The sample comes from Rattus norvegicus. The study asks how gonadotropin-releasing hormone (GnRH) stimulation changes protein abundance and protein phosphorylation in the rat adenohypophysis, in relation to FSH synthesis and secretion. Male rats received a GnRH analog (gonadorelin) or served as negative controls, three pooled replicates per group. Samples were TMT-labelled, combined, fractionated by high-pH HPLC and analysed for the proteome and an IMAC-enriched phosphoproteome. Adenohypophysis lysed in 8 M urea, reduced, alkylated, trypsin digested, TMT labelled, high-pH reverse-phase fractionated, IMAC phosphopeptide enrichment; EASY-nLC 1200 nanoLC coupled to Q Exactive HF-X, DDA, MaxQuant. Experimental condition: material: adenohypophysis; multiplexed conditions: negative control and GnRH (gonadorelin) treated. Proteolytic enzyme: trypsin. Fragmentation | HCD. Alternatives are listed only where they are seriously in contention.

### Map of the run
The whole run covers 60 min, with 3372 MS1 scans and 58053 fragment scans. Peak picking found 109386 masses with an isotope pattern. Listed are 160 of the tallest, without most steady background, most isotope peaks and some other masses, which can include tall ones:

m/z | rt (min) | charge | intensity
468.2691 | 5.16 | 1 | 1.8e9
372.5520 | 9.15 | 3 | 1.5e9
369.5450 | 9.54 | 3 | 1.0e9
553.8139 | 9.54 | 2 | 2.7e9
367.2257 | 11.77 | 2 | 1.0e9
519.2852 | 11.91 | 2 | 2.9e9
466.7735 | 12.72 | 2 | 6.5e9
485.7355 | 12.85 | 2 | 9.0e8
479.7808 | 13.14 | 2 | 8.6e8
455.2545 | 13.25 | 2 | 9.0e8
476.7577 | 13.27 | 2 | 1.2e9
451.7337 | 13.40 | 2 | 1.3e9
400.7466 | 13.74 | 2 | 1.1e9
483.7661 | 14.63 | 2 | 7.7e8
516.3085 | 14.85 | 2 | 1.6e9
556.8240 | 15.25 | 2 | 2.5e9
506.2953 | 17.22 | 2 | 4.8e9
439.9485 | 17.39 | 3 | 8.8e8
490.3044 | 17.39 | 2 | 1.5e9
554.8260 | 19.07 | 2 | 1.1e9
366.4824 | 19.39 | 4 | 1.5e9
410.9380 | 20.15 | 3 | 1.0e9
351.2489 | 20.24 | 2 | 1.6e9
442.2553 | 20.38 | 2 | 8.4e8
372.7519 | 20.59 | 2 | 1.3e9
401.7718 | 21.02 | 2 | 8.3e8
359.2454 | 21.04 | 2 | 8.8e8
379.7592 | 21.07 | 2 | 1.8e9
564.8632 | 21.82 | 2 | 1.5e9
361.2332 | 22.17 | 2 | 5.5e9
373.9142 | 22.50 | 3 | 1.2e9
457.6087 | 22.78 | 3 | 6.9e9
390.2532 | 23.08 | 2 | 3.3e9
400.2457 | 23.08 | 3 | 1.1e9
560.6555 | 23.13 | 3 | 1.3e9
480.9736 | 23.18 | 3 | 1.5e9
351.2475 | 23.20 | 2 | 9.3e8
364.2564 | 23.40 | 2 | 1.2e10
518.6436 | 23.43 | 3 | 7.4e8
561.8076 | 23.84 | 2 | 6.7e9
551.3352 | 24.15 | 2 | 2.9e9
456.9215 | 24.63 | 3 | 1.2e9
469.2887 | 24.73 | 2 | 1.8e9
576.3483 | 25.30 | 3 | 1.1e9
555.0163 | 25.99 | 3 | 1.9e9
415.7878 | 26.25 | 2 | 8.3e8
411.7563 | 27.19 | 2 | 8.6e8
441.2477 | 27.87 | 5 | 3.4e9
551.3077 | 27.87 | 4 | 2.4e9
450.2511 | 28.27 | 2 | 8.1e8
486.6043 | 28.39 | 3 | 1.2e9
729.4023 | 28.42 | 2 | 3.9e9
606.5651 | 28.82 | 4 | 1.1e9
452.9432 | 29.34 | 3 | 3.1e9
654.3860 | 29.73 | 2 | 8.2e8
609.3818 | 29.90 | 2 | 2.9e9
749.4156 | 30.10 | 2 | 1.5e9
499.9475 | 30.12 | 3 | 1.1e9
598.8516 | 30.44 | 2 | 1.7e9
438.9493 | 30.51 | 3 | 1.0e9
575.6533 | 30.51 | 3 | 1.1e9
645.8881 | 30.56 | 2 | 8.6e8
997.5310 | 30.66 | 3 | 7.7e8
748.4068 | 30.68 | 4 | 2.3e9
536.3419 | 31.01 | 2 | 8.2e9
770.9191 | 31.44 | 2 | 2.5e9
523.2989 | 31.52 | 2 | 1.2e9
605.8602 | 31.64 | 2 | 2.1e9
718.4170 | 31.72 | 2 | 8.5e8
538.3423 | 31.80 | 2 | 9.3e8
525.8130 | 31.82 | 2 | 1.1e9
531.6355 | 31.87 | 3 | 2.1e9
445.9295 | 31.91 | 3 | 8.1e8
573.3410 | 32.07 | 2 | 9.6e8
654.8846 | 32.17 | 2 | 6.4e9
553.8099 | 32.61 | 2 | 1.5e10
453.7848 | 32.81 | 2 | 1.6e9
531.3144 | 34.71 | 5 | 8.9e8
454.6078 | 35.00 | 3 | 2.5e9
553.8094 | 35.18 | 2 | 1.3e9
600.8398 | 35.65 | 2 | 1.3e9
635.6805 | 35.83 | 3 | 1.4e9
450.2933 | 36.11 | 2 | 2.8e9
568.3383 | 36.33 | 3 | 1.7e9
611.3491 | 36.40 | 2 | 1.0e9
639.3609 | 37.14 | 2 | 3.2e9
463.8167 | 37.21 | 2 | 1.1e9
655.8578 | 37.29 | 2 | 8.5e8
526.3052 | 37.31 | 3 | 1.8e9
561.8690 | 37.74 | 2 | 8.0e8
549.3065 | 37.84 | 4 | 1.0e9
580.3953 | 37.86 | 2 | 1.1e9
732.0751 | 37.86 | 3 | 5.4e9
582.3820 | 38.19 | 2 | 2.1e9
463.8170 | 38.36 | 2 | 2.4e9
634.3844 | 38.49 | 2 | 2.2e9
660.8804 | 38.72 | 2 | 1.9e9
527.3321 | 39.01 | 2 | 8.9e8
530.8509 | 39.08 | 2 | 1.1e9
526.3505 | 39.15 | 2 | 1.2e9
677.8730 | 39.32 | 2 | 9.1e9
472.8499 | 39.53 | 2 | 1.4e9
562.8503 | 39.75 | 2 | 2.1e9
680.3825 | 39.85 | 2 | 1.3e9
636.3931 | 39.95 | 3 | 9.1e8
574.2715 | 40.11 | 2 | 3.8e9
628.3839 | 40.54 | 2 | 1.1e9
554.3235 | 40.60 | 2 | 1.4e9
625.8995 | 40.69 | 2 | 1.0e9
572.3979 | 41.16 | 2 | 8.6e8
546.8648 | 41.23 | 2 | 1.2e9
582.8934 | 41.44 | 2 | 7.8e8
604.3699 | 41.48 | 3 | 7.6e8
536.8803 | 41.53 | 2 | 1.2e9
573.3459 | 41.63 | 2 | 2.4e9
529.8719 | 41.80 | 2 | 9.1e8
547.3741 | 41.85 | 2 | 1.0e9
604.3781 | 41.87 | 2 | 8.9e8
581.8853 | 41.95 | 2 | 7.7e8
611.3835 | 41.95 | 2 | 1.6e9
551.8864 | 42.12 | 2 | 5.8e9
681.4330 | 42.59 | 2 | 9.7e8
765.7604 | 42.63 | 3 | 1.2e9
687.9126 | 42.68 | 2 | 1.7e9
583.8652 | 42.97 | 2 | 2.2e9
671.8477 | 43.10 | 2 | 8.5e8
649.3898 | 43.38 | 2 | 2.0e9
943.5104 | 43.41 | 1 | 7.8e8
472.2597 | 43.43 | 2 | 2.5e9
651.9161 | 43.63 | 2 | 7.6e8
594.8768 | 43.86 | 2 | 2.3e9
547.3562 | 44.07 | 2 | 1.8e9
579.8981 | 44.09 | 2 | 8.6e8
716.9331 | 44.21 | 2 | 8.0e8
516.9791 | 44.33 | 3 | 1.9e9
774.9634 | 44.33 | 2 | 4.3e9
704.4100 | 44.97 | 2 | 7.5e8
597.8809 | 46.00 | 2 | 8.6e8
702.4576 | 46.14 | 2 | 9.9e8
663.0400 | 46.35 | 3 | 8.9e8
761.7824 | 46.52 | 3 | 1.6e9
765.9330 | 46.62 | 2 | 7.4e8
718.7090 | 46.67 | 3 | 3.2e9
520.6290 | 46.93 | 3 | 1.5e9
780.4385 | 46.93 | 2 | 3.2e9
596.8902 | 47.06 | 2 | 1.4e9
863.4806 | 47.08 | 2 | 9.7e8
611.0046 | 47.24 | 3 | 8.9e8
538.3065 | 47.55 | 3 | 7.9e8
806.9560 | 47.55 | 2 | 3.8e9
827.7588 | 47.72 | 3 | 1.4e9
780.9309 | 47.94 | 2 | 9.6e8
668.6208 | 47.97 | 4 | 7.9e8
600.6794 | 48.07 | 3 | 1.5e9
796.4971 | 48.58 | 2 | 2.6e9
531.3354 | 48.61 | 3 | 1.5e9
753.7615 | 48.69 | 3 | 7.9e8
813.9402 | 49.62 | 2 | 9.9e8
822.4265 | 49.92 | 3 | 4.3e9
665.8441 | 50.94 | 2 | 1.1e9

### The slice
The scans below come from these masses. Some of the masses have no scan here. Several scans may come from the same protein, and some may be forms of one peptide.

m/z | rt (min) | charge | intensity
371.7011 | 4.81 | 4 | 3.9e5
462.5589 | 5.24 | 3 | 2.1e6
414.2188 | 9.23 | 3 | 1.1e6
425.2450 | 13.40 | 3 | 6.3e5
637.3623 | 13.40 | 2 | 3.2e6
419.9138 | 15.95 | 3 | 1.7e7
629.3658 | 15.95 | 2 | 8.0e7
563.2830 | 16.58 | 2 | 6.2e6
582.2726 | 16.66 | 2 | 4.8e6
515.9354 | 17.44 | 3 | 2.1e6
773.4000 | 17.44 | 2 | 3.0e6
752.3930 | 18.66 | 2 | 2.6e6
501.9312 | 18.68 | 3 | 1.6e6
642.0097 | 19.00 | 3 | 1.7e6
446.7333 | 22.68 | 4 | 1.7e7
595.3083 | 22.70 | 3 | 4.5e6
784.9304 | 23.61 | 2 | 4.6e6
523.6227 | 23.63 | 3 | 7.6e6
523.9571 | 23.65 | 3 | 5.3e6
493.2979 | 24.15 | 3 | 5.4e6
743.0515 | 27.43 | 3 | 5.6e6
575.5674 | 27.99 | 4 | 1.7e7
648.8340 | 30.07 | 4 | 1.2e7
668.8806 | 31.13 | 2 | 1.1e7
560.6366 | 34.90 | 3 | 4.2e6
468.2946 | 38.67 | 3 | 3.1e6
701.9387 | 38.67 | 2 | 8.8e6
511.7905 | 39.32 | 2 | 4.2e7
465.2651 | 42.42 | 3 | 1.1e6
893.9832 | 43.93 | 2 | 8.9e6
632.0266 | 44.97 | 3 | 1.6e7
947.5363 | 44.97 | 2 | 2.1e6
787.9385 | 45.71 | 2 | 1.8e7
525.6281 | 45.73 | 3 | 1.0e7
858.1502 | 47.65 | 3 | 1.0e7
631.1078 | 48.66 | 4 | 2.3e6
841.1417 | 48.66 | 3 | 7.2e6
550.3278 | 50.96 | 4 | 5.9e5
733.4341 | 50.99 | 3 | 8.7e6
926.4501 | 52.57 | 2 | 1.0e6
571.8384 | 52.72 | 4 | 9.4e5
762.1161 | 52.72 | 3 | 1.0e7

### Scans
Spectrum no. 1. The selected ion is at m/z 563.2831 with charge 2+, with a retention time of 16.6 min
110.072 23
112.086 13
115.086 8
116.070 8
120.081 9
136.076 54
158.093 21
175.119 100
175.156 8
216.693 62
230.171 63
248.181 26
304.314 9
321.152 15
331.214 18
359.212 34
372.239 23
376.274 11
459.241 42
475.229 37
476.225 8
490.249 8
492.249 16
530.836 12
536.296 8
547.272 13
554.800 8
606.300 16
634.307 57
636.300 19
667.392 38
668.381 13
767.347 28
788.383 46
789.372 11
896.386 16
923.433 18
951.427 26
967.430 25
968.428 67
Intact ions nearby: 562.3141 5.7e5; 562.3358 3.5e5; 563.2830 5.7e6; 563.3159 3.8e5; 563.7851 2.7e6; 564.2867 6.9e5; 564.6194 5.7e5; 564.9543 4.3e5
Call: [TMT6plex]-EMGSPGYR (99%)
Marked peaks: 175.119 y1, 230.171 tag ion, 634.307 b4, 136.076 immonium Y, 788.383 b6, 475.229 y4-NH3, 359.212 b1, 767.347 y7, 951.427 b7, 158.093 y1-NH3, 636.300 y6, 331.214 a1, 492.249 y4, 321.152 y2-NH3, 547.272 b3, 112.086 immonium R-NH3, 490.249 b2

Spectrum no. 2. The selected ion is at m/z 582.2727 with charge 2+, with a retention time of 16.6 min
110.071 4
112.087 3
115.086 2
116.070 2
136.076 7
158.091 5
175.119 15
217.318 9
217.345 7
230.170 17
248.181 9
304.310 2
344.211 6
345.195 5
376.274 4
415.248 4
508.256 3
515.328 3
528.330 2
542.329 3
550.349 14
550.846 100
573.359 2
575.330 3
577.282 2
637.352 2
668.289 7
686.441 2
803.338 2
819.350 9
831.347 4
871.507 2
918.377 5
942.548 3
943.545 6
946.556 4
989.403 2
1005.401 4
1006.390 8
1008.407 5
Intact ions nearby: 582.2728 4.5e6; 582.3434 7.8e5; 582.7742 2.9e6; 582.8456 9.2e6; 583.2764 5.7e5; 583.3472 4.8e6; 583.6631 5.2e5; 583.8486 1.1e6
Call: [TMT6plex]-DYC[Carbamidomethyl]YSAR (99%)
Marked peaks: 230.170 tag ion, 175.119 y1, 819.350 y6, 668.289 b3, 136.076 immonium Y, 918.377 b5, 345.195 b1, 158.091 y1-NH3, 831.347 b4, 112.087 immonium R-NH3, 508.256 b2, 989.403 b6

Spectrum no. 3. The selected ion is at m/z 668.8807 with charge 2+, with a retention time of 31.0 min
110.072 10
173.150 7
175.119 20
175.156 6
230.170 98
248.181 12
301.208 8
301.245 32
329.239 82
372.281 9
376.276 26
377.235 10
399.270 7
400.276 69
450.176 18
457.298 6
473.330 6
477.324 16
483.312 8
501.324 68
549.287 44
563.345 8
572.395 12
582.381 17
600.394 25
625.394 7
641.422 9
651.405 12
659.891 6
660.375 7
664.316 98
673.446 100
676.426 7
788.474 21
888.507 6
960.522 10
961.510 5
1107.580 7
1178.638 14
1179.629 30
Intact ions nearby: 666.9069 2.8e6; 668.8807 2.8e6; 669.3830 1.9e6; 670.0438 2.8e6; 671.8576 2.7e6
Call: [TMT6plex]-FGDDPVTK[TMT6plex] (99%)
Marked peaks: 673.446 y4, 230.170 tag ion, 664.316 b4, 549.287 b3, 376.276 y1, 788.474 y5, 477.324 y2, 960.522 y7

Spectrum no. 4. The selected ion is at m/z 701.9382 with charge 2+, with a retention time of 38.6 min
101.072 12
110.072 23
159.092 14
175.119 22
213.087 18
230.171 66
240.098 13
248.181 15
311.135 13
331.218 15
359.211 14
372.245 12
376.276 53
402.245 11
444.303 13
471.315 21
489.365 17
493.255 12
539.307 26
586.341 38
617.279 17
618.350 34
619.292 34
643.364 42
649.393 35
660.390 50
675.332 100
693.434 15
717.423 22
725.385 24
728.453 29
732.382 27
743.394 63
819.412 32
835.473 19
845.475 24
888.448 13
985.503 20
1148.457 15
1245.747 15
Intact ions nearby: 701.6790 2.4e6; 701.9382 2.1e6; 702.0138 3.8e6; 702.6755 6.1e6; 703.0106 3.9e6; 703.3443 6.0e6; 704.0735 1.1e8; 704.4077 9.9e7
Call: [TMT6plex]-TLIENLNK[TMT6plex] (50%); or [TMT6plex]-TLLQQDVK[TMT6plex] (5%)
Another sequence also explains some of the peaks.
Marked peaks (top candidate): 230.171 tag ion, 376.276 y1, 331.218 b1, 693.434 prec-NH3²⁺, 444.303 b2
Probably mixed in: [TMT6plex]-EMELSPDSPYWHQVR (3+, m/z 701.68): 175.119 y1, 402.245 y3, 539.307 y4, 619.292 b3, 725.385 y5, 732.382 b4, 819.412 b5, 888.448 y6, 985.503 y7

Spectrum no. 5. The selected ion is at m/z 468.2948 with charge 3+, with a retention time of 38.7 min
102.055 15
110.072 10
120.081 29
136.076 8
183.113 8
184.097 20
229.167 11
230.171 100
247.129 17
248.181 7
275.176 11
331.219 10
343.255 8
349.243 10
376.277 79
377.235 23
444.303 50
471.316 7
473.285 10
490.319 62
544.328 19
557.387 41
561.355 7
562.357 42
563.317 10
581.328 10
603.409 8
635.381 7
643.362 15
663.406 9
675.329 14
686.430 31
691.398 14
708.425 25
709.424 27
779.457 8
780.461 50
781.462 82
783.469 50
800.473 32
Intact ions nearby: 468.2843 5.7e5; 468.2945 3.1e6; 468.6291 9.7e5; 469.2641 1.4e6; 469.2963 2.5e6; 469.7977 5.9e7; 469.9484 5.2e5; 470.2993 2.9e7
Call: [TMT6plex]-TLIENLNK[TMT6plex] (99%)
Marked peaks: 230.171 tag ion, 376.277 y1, 490.319 y2, 444.303 b2, 557.387 b3, 800.473 b5, 686.430 b4, 102.055 immonium E, 331.219 b1, 603.409 y3

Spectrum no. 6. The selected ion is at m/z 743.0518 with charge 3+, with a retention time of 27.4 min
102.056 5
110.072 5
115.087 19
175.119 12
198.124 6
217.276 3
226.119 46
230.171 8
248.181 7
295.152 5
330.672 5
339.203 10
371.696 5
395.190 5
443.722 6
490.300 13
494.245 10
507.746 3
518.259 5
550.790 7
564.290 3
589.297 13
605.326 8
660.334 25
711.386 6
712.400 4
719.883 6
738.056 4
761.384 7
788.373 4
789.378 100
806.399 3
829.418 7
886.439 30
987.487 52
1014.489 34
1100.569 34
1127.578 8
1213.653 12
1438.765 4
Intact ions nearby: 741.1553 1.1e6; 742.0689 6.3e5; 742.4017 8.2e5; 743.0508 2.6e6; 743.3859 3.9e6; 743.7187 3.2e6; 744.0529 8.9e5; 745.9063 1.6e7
Call: [TMT6plex]-C[Carbamidomethyl]QAAEPQIITGSHDTTIR (99%)
Marked peaks: 789.378 b5, 987.487 y9, 226.119 PQ internal, 1014.489 b7, 1100.569 y10, 660.334 b4, 490.300 y4, 589.297 b3, 1213.653 y11, 175.119 y1, 339.203 PQI internal, 494.245 y9²⁺, 1127.578 b8, 605.326 y5, 230.171 tag ion, 761.384 a5, 550.790 y10²⁺, 829.418 y7, 443.722 y8²⁺, 719.883 y13²⁺, 198.124 PQ-CO internal, 371.696 y6²⁺, 518.259 b2, 110.072 immonium H, 102.056 immonium E, 1438.765 y13

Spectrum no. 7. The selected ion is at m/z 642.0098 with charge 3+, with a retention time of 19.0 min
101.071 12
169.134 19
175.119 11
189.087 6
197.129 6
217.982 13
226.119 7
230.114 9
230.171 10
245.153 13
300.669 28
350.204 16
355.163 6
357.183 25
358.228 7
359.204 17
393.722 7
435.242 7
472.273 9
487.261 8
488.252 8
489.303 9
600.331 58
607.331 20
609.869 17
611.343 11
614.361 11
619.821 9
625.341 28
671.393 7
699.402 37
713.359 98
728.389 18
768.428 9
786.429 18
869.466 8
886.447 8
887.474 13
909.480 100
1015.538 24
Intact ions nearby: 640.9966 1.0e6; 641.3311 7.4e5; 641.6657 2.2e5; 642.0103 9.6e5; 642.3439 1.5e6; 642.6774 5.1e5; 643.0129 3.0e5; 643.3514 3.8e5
Call: [TMT6plex]-QNQVSTQPVPQEPSR (99%)
Marked peaks: 909.480 y8, 713.359 y6, 600.331 b3, 699.402 b4, 357.183 y6²⁺, 1015.538 b7, 169.134 PV-CO internal, 786.429 b5, 359.204 y3, 887.474 b6, 101.071 immonium Q, 175.119 y1, 230.171 tag ion, 768.428 b5-H2O, 230.114 TQ internal, 472.273 b2, 869.466 b6-H2O, 488.252 y4, 226.119 QP internal, 358.228 b1, 355.163 PQE internal, 189.087 ST internal, 197.129 PV internal

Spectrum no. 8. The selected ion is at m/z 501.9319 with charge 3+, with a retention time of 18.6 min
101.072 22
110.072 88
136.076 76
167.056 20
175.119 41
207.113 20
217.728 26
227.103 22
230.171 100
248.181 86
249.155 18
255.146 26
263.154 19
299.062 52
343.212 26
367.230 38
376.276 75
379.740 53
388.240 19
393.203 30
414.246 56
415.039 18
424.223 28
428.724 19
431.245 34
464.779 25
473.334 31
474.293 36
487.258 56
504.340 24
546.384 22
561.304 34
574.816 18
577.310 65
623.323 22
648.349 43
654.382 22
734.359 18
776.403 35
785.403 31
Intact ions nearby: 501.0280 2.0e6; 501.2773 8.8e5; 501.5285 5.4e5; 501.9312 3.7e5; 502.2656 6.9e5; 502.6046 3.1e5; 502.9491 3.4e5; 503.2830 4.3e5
Call: [TMT6plex]-GGSAPEGAAYAAPR (99%)
Marked peaks: 230.171 tag ion, 136.076 immonium Y, 577.310 y5, 414.246 y4, 648.349 y6, 175.119 y1, 776.403 y8, 431.245 b3, 785.403 b7, 255.146 y2-NH3, 343.212 y3

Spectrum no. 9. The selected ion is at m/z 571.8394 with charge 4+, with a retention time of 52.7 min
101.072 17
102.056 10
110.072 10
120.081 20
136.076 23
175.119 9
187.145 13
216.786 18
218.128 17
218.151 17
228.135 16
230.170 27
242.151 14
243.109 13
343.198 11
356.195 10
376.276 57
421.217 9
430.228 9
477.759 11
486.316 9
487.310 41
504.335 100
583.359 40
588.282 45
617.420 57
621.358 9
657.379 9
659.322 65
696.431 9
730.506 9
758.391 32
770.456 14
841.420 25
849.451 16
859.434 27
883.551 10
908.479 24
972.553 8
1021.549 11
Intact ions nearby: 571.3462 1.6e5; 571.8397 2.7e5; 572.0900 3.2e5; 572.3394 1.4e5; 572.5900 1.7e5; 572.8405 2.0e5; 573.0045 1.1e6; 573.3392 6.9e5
Call: [TMT6plex]-ENDAVTIQVLNQLIQK[TMT6plex] (99%)
Marked peaks: 504.335 y2, 659.322 b4, 376.276 y1, 617.420 y3, 588.282 b3, 487.310 y2-NH3, 758.391 b5, 230.170 tag ion, 859.434 b6, 841.420 b6-H2O, 101.072 immonium Q, 228.135 QV internal, 242.151 IQ internal, 243.109 NQ internal, 343.198 TIQ internal, 102.056 immonium E, 356.195 LNQ internal, 730.506 y4

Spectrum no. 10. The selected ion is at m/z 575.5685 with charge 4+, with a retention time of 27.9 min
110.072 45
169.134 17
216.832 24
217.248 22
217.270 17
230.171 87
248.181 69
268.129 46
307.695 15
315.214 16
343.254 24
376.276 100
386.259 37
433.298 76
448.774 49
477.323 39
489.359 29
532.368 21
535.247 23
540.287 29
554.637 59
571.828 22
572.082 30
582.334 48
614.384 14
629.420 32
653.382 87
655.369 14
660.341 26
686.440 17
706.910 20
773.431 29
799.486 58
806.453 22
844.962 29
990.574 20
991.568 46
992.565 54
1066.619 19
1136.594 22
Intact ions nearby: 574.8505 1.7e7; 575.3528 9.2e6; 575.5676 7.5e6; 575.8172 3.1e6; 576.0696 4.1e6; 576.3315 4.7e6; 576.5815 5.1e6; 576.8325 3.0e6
Call: [TMT6plex]-VGPP[Oxidation]GPSGNAGPP[Oxidation]GPP[Oxidation]GPVGK[TMT6plex] (65%)
Marked peaks: 376.276 y1, 653.382 b5, 230.171 tag ion, 433.298 y2, 799.486 y6, 448.774 y7²⁺, 582.334 y10²⁺, 268.129 GPP[Oxidation] internal, 386.259 b2, 629.420 y4, 1136.594 b11, 532.368 y3, 1066.619 y9, 686.440 y5, 315.214 y4²⁺

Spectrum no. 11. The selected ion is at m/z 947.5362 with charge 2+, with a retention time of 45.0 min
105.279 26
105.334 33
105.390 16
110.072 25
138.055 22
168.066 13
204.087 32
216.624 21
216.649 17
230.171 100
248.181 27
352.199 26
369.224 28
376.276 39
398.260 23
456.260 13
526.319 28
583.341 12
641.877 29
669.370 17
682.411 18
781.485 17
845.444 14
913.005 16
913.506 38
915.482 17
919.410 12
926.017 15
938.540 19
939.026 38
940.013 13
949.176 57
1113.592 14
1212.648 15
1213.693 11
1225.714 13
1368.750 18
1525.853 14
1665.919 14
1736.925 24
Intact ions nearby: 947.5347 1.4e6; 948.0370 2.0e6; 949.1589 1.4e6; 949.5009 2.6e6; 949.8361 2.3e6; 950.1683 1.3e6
Call: [TMT6plex]-PAQGVVTTLENVSPPR (99%)
Marked peaks: 230.171 tag ion, 939.026 prec-NH3²⁺, 526.319 b3, 369.224 y3, 352.199 y3-NH3, 398.260 b2, 938.540 prec-H2O²⁺, 682.411 b5, 1368.750 y13, 669.370 y6, 781.485 b6, 1212.648 y11, 1525.853 b13, 1113.592 y10, 456.260 y4, 1225.714 b10, 583.341 b4

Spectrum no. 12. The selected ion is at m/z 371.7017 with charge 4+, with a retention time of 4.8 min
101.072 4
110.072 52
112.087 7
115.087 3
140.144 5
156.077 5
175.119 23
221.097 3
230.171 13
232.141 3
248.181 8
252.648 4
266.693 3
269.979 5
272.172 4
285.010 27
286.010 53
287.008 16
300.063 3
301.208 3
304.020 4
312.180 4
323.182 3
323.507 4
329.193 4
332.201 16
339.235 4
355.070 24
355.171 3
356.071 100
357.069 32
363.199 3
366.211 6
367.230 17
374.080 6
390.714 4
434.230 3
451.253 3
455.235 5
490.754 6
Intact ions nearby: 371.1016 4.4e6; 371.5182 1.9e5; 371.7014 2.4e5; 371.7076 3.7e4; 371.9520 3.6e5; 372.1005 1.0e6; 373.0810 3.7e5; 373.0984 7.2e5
Call: [TMT6plex]-HHAEHSAGRPR (98%)
Marked peaks: 110.072 immonium H, 175.119 y1, 367.230 b1, 230.171 tag ion, 112.087 immonium R-NH3, 490.754 y9²⁺, 455.235 y8²⁺, 339.235 a1, 252.648 b2²⁺, 390.714 y7²⁺, 272.172 y2

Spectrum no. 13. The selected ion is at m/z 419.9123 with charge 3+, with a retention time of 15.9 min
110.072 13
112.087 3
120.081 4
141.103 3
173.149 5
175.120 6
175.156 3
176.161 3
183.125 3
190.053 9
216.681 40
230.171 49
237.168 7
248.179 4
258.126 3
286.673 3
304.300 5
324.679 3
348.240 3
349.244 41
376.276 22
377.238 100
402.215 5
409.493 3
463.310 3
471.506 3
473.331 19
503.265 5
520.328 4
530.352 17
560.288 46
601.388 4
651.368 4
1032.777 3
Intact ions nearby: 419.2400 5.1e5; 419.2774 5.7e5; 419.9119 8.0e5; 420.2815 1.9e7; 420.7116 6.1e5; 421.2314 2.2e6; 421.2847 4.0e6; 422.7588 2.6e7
Call: [TMT6plex]-GDTGPAGPK[TMT6plex] (99%)
Marked peaks: 230.171 tag ion, 560.288 b4, 376.276 y1, 473.331 y2, 530.352 y3, 237.168 y2²⁺, 503.265 b3, 402.215 b2, 601.388 y4

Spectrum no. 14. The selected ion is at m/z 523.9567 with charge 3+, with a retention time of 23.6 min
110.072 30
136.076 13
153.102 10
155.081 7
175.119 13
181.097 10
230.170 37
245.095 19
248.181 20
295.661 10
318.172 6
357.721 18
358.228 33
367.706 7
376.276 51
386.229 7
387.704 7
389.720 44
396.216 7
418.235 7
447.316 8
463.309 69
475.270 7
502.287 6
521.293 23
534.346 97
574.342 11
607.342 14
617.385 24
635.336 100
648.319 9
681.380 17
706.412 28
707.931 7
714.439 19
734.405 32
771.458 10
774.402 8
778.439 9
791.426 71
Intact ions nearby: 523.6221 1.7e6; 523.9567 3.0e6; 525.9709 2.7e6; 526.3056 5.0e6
Call: [TMT6plex]-QYNVGPM[Oxidation]ASK[TMT6plex] isolated at M+1 (95%)
Marked peaks: 635.336 b3, 534.346 y3, 791.426 b5, 463.309 y2, 376.276 y1, 389.720 y5²⁺, 230.170 tag ion, 358.228 b1, 734.405 b4, 706.412 a4, 617.385 y4-CH4SO, 521.293 b2, 714.439 y5-CH4SO, 245.095 PM[Oxidation] internal, 357.721 y5-CH4SO²⁺, 681.380 y4, 607.342 a3, 136.076 immonium Y, 771.458 y6-CH4SO, 778.439 y5, 774.402 b5-NH3, 418.235 y6²⁺, 386.229 y6-CH4SO²⁺, 155.081 GP internal, 502.287 prec-CH4SO³⁺

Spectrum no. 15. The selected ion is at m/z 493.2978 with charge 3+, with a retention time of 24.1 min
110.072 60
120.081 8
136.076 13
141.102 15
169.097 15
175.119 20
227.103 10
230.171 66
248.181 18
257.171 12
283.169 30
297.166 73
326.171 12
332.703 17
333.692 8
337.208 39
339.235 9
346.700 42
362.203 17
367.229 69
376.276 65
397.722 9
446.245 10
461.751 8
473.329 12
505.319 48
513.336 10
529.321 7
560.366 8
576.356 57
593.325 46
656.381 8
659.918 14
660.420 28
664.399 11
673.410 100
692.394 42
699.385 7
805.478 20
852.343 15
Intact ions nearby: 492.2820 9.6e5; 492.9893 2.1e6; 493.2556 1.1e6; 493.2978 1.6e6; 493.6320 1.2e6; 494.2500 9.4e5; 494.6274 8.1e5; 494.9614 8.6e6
Call: [TMT6plex]-HPEVLPAEK[TMT6plex] (99%)
Marked peaks: 673.410 y4, 297.166 b3²⁺, 367.229 b1, 230.171 tag ion, 376.276 y1, 110.072 immonium H, 576.356 y3, 505.319 y2, 593.325 b3, 692.394 b4, 346.700 b4²⁺, 337.208 y4²⁺, 805.478 b5, 141.102 PA-CO internal, 169.097 PA internal, 326.171 PEV internal, 664.399 a4, 227.103 PE internal, 339.235 a1, 656.381 y4-NH3

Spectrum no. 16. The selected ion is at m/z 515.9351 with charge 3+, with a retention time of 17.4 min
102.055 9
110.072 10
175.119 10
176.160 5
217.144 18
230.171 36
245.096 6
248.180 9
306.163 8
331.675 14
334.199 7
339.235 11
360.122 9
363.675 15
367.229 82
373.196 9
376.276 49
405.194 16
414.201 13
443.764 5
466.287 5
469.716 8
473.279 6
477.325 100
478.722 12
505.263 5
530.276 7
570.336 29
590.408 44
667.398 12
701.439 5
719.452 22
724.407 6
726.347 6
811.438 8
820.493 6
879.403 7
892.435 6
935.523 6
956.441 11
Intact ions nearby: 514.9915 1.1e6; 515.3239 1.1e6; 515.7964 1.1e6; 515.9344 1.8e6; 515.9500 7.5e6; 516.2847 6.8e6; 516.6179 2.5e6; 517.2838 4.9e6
Call: [TMT6plex]-QM[Oxidation]ETSGPPAGGLR (90%)
Marked peaks: 230.171 tag ion, 570.336 y6, 667.398 y7, 175.119 y1, 102.055 immonium E, 811.438 y9, 879.403 b6, 334.199 y7²⁺, 724.407 y8, 473.279 y5, 505.263 b2

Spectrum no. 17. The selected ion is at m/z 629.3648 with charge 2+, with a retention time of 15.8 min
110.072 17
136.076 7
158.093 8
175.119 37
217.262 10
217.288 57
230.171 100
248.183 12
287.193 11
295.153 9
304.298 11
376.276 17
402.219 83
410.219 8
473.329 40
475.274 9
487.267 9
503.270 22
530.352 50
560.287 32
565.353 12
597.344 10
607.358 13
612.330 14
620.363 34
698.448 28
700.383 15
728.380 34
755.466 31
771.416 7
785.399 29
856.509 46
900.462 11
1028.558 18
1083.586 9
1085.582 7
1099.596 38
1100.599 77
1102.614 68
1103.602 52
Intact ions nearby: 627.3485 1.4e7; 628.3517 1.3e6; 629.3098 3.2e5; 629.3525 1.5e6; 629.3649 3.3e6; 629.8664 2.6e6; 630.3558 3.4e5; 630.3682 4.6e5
The same neutral mass as scan 13, at another charge and at about the same time. The peaks in common include that scan's b2, b3, b4, y1, y2 and y3.
Call: [TMT6plex]-GDTGPAGPK[TMT6plex] (99%)
Marked peaks: 230.171 tag ion, 402.219 b2, 530.352 y3, 856.509 y7, 473.329 y2, 620.363 prec-H2O²⁺, 728.380 b6, 560.287 b4, 755.466 y6, 785.399 b7, 698.448 y5, 503.270 b3, 376.276 y1, 700.383 a6, 287.193 b1, 475.274 a3

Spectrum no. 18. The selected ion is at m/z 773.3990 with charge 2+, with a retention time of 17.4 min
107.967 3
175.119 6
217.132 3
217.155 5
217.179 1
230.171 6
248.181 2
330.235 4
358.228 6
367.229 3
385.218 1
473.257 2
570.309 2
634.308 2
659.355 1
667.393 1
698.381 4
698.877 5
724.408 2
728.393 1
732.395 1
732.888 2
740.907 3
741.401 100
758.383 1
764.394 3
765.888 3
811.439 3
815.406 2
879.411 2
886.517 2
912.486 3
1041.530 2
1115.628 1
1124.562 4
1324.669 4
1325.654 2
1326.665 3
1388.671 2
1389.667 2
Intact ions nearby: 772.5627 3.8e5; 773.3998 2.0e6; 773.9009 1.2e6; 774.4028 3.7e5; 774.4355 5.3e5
The same neutral mass as scan 16, in a different charge state and at about the same time. Shared peaks include that scan's b6, y1, y7, y8 and y9.
Call: [TMT6plex]-QM[Oxidation]ETSGPPAGGLR (99%)
Marked peaks: 741.401 prec-CH4SO²⁺, 230.171 tag ion, 175.119 y1, 358.228 b1, 330.235 a1, 1124.562 y12-CH4SO, 912.486 y10, 764.394 prec-H2O²⁺, 811.439 y9, 724.408 y8, 815.406 b6-CH4SO, 570.309 b3-CH4SO, 634.308 b3, 1041.530 y11, 879.411 b6, 667.393 y7, 385.218 y4-NH3, 758.383 b5-CH4SO

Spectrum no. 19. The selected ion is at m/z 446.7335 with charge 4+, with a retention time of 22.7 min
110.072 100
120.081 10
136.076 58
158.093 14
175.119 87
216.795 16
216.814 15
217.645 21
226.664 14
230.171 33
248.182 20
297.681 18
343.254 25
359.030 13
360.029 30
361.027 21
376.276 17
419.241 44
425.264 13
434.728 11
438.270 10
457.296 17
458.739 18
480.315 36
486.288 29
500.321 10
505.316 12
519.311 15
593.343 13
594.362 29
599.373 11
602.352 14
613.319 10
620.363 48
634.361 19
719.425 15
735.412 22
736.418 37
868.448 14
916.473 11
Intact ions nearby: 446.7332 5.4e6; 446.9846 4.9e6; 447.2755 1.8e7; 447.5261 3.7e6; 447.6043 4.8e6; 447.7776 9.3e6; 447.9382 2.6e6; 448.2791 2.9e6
Call: [TMT6plex]-LHYGTDPGTGHPFR (90%)
Marked peaks: 110.072 immonium H, 175.119 y1, 136.076 immonium Y, 419.241 y3, 480.315 b2, 230.171 tag ion, 343.254 b1, 458.739 b6²⁺, 158.093 y1-NH3, 868.448 y8, 434.728 y8²⁺, 916.473 b6, 120.081 immonium F, 613.319 y5

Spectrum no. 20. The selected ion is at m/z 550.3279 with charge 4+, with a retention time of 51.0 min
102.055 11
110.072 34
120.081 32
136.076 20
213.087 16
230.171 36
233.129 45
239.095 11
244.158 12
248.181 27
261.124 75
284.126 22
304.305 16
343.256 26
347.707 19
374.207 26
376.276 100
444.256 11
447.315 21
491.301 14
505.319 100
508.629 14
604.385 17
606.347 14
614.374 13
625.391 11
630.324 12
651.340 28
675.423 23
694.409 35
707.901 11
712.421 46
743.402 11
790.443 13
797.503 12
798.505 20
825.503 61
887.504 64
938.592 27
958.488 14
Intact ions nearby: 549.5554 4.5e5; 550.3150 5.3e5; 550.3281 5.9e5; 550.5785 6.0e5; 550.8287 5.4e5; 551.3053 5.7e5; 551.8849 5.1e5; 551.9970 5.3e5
Call: [TMT6plex]-LPQGSLIPYLPDAVEK[TMT6plex] (99%)
Marked peaks: 376.276 y1, 505.319 y2, 261.124 PY internal, 887.504 y6, 825.503 b6, 712.421 b5, 233.129 PY-CO internal, 230.171 tag ion, 694.409 b5-H2O, 938.592 b7, 374.207 IPY internal, 343.256 b1, 675.423 y4, 284.126 PDA internal, 136.076 immonium Y, 604.385 y3, 213.087 PD internal, 790.443 y5, 244.158 y2-H2O²⁺, 444.256 y6²⁺, 102.055 immonium E, 625.391 b4

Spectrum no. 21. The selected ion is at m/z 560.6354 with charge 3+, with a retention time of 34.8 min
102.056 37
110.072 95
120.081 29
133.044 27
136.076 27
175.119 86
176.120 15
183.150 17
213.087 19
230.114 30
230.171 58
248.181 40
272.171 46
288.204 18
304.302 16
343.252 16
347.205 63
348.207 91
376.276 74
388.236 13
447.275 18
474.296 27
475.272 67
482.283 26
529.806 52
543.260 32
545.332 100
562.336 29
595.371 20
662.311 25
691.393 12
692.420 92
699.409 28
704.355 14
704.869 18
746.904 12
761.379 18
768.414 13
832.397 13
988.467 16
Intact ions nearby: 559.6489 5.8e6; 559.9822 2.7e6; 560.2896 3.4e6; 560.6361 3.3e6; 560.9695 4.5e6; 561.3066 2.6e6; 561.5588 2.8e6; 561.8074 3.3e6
Call: [TMT6plex]-LMAPGC[Carbamidomethyl]EPLAVHR (99%)
Marked peaks: 545.332 b3, 110.072 immonium H, 692.420 y6, 175.119 y1, 230.171 tag ion, 102.056 immonium E, 699.409 b5, 474.296 b2, 133.044 immonium C(cam), 482.283 y4, 595.371 y5, 343.252 b1, 988.467 b7, 176.120 y1 M+1

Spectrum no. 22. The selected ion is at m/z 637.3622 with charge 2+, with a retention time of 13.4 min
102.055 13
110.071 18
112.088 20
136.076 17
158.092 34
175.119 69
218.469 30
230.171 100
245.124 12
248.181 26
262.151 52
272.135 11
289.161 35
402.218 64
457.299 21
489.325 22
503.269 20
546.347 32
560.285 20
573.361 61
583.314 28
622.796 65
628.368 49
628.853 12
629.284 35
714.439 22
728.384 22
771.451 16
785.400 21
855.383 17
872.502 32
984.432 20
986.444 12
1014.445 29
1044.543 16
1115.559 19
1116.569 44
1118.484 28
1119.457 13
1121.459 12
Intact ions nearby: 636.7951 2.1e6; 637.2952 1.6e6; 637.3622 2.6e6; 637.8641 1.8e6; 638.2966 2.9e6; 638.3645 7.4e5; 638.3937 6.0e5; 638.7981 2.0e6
Relative to scan 13, this peptide measures about 15.99 Da heavier. Shared peaks include that scan's b2, b3 and b4. Shifted by that mass: that scan's y2 to 489.325, y3 to 546.347.
Call: [TMT6plex]-GDTGPAGP[Oxidation]K[TMT6plex] (90%)
Marked peaks: 230.171 tag ion, 402.218 b2, 628.368 prec-H2O²⁺, 546.347 y3, 872.502 y7, 728.384 b6, 489.325 y2, 714.439 y5, 785.400 b7, 503.269 b3, 560.285 b4, 771.451 y6, 628.853 prec-NH3²⁺

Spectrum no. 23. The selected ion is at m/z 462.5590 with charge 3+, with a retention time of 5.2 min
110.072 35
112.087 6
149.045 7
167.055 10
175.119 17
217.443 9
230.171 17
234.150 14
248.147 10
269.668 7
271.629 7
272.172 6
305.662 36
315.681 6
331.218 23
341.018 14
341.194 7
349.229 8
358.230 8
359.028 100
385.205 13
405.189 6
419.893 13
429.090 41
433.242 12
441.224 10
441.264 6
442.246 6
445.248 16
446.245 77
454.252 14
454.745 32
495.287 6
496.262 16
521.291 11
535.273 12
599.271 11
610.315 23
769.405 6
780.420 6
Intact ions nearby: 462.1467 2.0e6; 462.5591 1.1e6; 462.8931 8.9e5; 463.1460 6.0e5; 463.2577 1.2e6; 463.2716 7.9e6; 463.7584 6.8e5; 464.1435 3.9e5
Call: [TMT6plex]-QHDLGHM[Oxidation]M[Oxidation]R (99%)
Marked peaks: 305.662 b3²⁺, 110.072 immonium H, 610.315 b3, 230.171 tag ion, 175.119 y1, 599.271 y5-CH4SO, 248.147 b2²⁺, 441.224 prec-CH4SO³⁺, 358.230 b1, 780.420 b5, 405.189 y3-CH4SO, 495.287 b2, 112.087 immonium R-NH3

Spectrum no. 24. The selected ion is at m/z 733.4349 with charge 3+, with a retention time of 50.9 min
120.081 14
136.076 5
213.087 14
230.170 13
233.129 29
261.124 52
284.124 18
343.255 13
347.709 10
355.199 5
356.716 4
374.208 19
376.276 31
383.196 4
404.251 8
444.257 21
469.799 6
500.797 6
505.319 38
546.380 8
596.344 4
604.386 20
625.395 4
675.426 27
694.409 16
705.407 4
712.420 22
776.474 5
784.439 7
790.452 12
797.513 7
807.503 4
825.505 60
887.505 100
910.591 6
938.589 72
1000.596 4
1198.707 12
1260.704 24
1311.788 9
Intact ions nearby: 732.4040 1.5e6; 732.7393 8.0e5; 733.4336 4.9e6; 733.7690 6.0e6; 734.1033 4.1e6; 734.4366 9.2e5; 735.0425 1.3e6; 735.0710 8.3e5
Same neutral mass as scan 20, in a different charge state and at about the same time. Recurring here: scan 20's b7, y1, y2, y3, y4, y5, y6 and y6²⁺.
Call: [TMT6plex]-LPQGSLIPYLPDAVEK[TMT6plex] (99%)
Marked peaks: 887.505 y6, 938.589 b7, 825.505 b6, 261.124 PY internal, 505.319 y2, 376.276 y1, 233.129 PY-CO internal, 675.426 y4, 1260.704 y9, 712.420 b5, 444.257 y6²⁺, 604.386 y3, 374.208 IPY internal, 284.124 PDA internal, 694.409 b5-H2O, 213.087 PD internal, 343.255 b1, 230.170 tag ion, 790.452 y5, 1198.707 b9, 1311.788 b10, 797.513 a6, 910.591 a7, 500.797 y7²⁺, 136.076 immonium Y, 1000.596 y7, 383.196 PDAV internal, 596.344 PQGSLI internal

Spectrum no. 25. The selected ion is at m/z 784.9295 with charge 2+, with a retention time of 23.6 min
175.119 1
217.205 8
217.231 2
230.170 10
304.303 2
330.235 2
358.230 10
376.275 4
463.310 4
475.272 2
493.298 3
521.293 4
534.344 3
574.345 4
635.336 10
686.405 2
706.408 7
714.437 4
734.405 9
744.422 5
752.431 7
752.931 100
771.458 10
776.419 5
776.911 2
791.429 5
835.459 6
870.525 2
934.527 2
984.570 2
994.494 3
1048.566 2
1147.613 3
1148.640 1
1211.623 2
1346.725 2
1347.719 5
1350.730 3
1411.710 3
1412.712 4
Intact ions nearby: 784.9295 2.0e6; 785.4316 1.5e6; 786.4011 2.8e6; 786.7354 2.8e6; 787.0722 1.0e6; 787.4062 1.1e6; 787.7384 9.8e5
Call: [TMT6plex]-QYNVGPM[Oxidation]ASK[TMT6plex] (99%)
Marked peaks: 752.931 prec-CH4SO²⁺, 771.458 y6-CH4SO, 230.170 tag ion, 635.336 b3, 358.230 b1, 734.405 b4, 706.408 a4, 835.459 y6, 776.419 prec-NH3²⁺, 791.429 b5, 376.275 y1, 521.293 b2, 714.437 y5-CH4SO, 463.310 y2, 493.298 a2, 534.344 y3, 330.235 a1, 1048.566 y8, 984.570 y8-CH4SO, 1211.623 y9, 934.527 y7, 870.525 y7-CH4SO

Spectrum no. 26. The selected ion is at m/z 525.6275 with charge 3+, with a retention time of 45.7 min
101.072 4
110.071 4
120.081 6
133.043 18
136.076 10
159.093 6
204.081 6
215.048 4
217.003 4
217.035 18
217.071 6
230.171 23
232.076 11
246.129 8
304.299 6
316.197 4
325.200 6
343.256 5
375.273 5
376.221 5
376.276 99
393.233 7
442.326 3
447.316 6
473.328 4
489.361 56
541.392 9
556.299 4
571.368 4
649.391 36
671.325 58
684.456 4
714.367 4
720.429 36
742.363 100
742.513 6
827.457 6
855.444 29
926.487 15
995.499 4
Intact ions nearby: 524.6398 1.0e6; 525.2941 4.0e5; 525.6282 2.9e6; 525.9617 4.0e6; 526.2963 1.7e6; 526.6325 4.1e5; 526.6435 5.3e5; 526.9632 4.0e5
Call: [TMT6plex]-YYDAIAC[Carbamidomethyl]LK[TMT6plex] (99%)
Marked peaks: 742.363 b4, 376.276 y1, 671.325 b3, 489.361 y2, 720.429 y4, 649.391 y3, 855.444 b5, 230.171 tag ion, 133.043 immonium C(cam), 926.487 b6, 232.076 AC[Carbamidomethyl] internal, 136.076 immonium Y, 393.233 b1, 204.081 AC[Carbamidomethyl]-CO internal, 325.200 y3²⁺, 827.457 a5, 714.367 a4, 556.299 b2

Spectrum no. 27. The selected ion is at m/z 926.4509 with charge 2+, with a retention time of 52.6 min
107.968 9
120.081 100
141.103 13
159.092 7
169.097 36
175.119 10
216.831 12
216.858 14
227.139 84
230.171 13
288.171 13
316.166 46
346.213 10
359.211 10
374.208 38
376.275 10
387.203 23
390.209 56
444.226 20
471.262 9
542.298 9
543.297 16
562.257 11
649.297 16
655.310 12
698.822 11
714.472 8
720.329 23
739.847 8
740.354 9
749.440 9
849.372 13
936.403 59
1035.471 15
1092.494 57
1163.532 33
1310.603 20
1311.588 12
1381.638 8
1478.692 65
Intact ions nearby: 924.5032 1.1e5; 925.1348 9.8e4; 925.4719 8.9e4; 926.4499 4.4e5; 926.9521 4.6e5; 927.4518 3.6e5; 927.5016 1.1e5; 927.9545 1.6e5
Call: [Acetyl]-ALFPAFAGVSEASGDGASR (99%)
Marked peaks: 120.081 immonium F, 227.139 b2, 1478.692 y16, 936.403 y10, 1092.494 y12, 390.209 y4, 316.166 FPA internal, 374.208 b3, 169.097 PA internal, 1163.532 y13, 387.203 PAFA internal, 720.329 y8, 1310.603 y14, 444.226 PAFAG internal, 649.297 y7, 543.297 PAFAGV internal, 1035.471 y11, 141.103 PA-CO internal, 849.372 y9, 562.257 y6, 346.213 a3, 175.119 y1, 740.354 y16²⁺ M+1, 471.262 b4, 542.298 b5, 739.847 y16²⁺, 1381.638 y15

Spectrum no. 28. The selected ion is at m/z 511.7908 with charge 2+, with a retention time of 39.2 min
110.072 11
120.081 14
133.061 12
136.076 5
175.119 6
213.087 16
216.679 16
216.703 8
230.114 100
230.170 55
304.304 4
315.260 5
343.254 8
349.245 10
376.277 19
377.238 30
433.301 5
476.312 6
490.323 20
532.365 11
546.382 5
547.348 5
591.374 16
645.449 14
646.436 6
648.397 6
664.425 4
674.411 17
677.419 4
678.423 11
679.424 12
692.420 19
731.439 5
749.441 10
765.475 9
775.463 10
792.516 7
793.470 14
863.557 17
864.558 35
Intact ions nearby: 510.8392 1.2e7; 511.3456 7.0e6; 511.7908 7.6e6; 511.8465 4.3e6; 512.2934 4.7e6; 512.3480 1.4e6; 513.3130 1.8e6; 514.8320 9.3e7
Call: [TMT6plex]-FLTTTPN (99%)
Marked peaks: 230.114 y2, 230.170 tag ion, 377.238 b1, 490.323 b2, 692.420 b4, 674.411 b4-H2O, 213.087 y2-NH3, 591.374 b3, 793.470 b5, 120.081 immonium F, 133.061 y1, 775.463 b5-H2O, 349.245 a1, 765.475 a5, 664.425 a4

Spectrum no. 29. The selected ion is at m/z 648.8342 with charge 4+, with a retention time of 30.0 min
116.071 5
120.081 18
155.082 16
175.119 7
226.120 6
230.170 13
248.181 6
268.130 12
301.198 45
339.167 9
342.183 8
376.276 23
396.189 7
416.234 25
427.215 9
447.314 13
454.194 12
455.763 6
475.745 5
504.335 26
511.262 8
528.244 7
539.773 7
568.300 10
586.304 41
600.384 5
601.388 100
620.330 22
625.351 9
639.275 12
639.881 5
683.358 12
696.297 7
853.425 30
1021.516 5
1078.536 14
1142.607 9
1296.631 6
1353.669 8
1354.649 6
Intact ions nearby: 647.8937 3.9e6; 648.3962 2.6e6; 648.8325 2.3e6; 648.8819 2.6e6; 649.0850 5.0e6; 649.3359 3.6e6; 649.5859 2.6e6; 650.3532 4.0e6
Call: [TMT6plex]-GEP[Oxidation]GPP[Oxidation]GPAGFAGPP[Oxidation]GADGQPGAK[TMT6plex] (70%)
Marked peaks: 601.388 y4, 301.198 y4²⁺, 586.304 b4, 853.425 b7, 504.335 y3, 416.234 b2, 376.276 y1, 620.330 y11²⁺, 120.081 immonium F, 155.082 GP internal, 1078.536 b10, 447.314 y2, 230.170 tag ion, 268.130 P[Oxidation]GP internal, 683.358 b5, 454.194 PP[Oxidation]GAD internal, 568.300 b4-H2O, 339.167 P[Oxidation]GPA internal, 1142.607 y10, 1353.669 b13, 396.189 P[Oxidation]GPAG internal, 226.120 QP internal, 1296.631 b12, 1021.516 b9

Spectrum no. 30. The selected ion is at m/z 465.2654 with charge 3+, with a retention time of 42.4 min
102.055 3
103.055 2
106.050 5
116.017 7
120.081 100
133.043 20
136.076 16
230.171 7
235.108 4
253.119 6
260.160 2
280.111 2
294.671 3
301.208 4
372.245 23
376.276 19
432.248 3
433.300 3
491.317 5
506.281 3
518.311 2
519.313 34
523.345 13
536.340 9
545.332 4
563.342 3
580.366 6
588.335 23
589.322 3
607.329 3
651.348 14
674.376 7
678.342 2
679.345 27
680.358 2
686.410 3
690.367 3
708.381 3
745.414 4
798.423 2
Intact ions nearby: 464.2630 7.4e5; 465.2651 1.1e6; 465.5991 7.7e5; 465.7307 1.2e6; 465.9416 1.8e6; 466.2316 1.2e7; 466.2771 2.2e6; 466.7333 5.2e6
Call: [TMT6plex]-FETTYFK[TMT6plex] (98%)
Marked peaks: 120.081 immonium F, 376.276 y1, 136.076 immonium Y, 523.345 y2, 230.171 tag ion, 708.381 b4, 690.367 b4-H2O, 102.055 immonium E, 589.322 b3-H2O, 607.329 b3, 506.281 b2, 686.410 y3
Probably mixed in: [TMT6plex]-MAIEAAGFK[TMT6plex] (3+, m/z 465.94): 432.248 b2, 545.332 b3, 580.366 y3, 674.376 b4, 745.414 b5

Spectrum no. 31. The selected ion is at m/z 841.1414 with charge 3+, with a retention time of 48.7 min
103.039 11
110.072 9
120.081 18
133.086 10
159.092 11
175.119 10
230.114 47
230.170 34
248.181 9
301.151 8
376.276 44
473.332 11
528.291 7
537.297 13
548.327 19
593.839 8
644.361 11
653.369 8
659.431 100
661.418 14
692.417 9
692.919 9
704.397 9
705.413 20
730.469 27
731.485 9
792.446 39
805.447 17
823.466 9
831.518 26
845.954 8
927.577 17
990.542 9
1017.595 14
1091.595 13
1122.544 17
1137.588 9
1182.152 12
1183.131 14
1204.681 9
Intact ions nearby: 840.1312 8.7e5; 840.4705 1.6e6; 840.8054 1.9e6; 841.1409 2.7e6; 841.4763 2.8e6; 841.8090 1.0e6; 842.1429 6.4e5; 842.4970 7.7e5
Call: [TMT6plex]-FTQVSPTTLTAQWTAPSVK[TMT6plex] (99%)
Marked peaks: 659.431 y4, 230.114 TQ internal, 376.276 y1, 792.446 b5, 230.170 tag ion, 730.469 y5, 831.518 y6, 705.413 b4, 120.081 immonium F, 1017.595 y7, 1091.595 b8, 159.092 immonium W, 1204.681 b9, 990.542 b7, 301.151 TAQ internal

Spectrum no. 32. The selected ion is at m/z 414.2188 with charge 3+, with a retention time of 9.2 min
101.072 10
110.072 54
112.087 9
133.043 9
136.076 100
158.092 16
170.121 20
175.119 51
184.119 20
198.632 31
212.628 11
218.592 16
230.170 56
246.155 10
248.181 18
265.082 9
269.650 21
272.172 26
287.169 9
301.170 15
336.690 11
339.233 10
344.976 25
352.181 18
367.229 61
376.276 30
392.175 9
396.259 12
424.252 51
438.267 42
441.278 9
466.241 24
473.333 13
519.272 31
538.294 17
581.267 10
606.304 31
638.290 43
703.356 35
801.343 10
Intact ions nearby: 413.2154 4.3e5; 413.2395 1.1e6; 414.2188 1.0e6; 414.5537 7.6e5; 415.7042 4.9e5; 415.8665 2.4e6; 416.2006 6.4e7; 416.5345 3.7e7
Call: [TMT6plex]-GHNPSC[Carbamidomethyl]LAR (98%)
Marked peaks: 230.170 tag ion, 110.072 immonium H, 175.119 y1, 424.252 b2, 703.356 y6, 606.304 y5, 519.272 y4, 269.650 b3²⁺, 352.181 y6²⁺, 538.294 b3, 158.092 y1-NH3, 396.259 a2, 212.628 b2²⁺, 246.155 y2, 133.043 immonium C(cam), 112.087 immonium R-NH3

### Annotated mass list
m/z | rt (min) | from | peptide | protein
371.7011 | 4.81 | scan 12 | [TMT6plex]-HHAEHSAGRPR | Fn1
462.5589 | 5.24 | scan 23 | [TMT6plex]-QHDLGHM[Oxidation]M[Oxidation]R | Fn1
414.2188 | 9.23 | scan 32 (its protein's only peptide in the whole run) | [TMT6plex]-GHNPSC[Carbamidomethyl]LAR | Fcho1 (rests on one peptide)
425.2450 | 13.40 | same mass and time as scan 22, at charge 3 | [TMT6plex]-GDTGPAGP[Oxidation]K[TMT6plex] | Col1a1
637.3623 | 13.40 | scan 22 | [TMT6plex]-GDTGPAGP[Oxidation]K[TMT6plex] | Col1a1
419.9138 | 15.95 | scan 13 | [TMT6plex]-GDTGPAGPK[TMT6plex] | Col1a1
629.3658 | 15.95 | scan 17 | [TMT6plex]-GDTGPAGPK[TMT6plex] | Col1a1
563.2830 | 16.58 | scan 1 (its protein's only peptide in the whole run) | [TMT6plex]-EMGSPGYR | Rpl7l1 (rests on one peptide)
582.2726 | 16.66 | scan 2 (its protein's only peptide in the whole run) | [TMT6plex]-DYC[Carbamidomethyl]YSAR | Tmem63b (rests on one peptide)
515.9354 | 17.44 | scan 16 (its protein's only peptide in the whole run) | [TMT6plex]-QM[Oxidation]ETSGPPAGGLR | Svip (rests on one peptide)
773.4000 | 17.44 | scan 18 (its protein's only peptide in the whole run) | [TMT6plex]-QM[Oxidation]ETSGPPAGGLR | Svip (rests on one peptide)
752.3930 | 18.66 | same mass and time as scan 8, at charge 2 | [TMT6plex]-GGSAPEGAAYAAPR | Ctnnd2
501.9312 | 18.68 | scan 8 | [TMT6plex]-GGSAPEGAAYAAPR | Ctnnd2
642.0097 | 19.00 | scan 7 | [TMT6plex]-QNQVSTQPVPQEPSR | Ctnnd2
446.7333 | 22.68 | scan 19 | [TMT6plex]-LHYGTDPGTGHPFR | FAD synthase (A6J6F7)
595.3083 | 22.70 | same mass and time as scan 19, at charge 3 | [TMT6plex]-LHYGTDPGTGHPFR | FAD synthase (A6J6F7)
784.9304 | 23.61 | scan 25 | [TMT6plex]-QYNVGPM[Oxidation]ASK[TMT6plex] | Fn1
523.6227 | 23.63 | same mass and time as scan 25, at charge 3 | [TMT6plex]-QYNVGPM[Oxidation]ASK[TMT6plex] | Fn1
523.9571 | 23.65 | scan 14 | [TMT6plex]-QYNVGPM[Oxidation]ASK[TMT6plex] isolated at M+1 | Fn1
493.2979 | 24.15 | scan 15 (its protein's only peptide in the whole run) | [TMT6plex]-HPEVLPAEK[TMT6plex] | Reps1 (rests on one peptide)
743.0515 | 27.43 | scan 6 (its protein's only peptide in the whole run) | [TMT6plex]-C[Carbamidomethyl]QAAEPQIITGSHDTTIR | Plrg1 (rests on one peptide)
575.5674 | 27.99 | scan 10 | [TMT6plex]-VGPP[Oxidation]GPSGNAGPP[Oxidation]GPP[Oxidation]GPVGK[TMT6plex] (uncertain) | Col1a1, if the peptide is right
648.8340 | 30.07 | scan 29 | [TMT6plex]-GEP[Oxidation]GPP[Oxidation]GPAGFAGPP[Oxidation]GADGQPGAK[TMT6plex] (uncertain) | Col1a1, if the peptide is right
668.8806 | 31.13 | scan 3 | [TMT6plex]-FGDDPVTK[TMT6plex] | Acss2
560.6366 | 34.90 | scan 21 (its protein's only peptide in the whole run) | [TMT6plex]-LMAPGC[Carbamidomethyl]EPLAVHR | Fcsk (rests on one peptide)
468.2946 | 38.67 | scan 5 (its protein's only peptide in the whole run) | [TMT6plex]-TLIENLNK[TMT6plex] | Edem3 (rests on one peptide)
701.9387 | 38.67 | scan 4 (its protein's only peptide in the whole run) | [TMT6plex]-TLIENLNK[TMT6plex] (uncertain) | Edem3, if the peptide is right (rests on one peptide)
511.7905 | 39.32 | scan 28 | [TMT6plex]-FLTTTPN | Fn1
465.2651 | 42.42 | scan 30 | [TMT6plex]-FETTYFK[TMT6plex] | Acss2
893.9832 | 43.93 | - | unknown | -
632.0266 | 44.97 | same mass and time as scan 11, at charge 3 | [TMT6plex]-PAQGVVTTLENVSPPR | Fn1
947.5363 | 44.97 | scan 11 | [TMT6plex]-PAQGVVTTLENVSPPR | Fn1
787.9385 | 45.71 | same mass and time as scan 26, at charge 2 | [TMT6plex]-YYDAIAC[Carbamidomethyl]LK[TMT6plex] | Aip
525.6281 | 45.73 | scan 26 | [TMT6plex]-YYDAIAC[Carbamidomethyl]LK[TMT6plex] | Aip
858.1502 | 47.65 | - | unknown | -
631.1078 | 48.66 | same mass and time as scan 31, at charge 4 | [TMT6plex]-FTQVSPTTLTAQWTAPSVK[TMT6plex] | Fn1
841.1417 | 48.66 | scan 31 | [TMT6plex]-FTQVSPTTLTAQWTAPSVK[TMT6plex] | Fn1
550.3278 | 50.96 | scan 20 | [TMT6plex]-LPQGSLIPYLPDAVEK[TMT6plex] | FAD synthase (A6J6F7)
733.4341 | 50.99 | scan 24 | [TMT6plex]-LPQGSLIPYLPDAVEK[TMT6plex] | FAD synthase (A6J6F7)
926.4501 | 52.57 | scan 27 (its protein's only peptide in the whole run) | [Acetyl]-ALFPAFAGVSEASGDGASR | Nrde2 (rests on one peptide)
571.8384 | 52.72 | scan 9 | [TMT6plex]-ENDAVTIQVLNQLIQK[TMT6plex] | Vps35
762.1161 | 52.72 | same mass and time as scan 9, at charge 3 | [TMT6plex]-ENDAVTIQVLNQLIQK[TMT6plex] | Vps35

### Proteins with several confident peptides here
- Scans 3 and 30: 2 peptides of Propionate--CoA ligase (Acss2, A0A8I6GJ11). These scans cover residues 446-453 and 563-569 of its 728 residues.
- Scans 7 and 8: 2 peptides of Catenin delta 2 (Ctnnd2, F1M787). These scans cover residues 280-293 and 1159-1173 of its 1247 residues.
- Scans 11, 12, 14, 23, 25, 28 and 31: 6 peptides of Fibronectin (Fn1, P04937). These scans cover residues 487-495, 1040-1049, 1482-1492, 1820-1838, 1893-1908 and 2001-2007 of its 2477 residues.
- Scans 19, 20 and 24: 2 peptides of FAD synthase (rCG_62600, A6J6F7). These scans cover residues 132-145 and 249-264 of its 552 residues.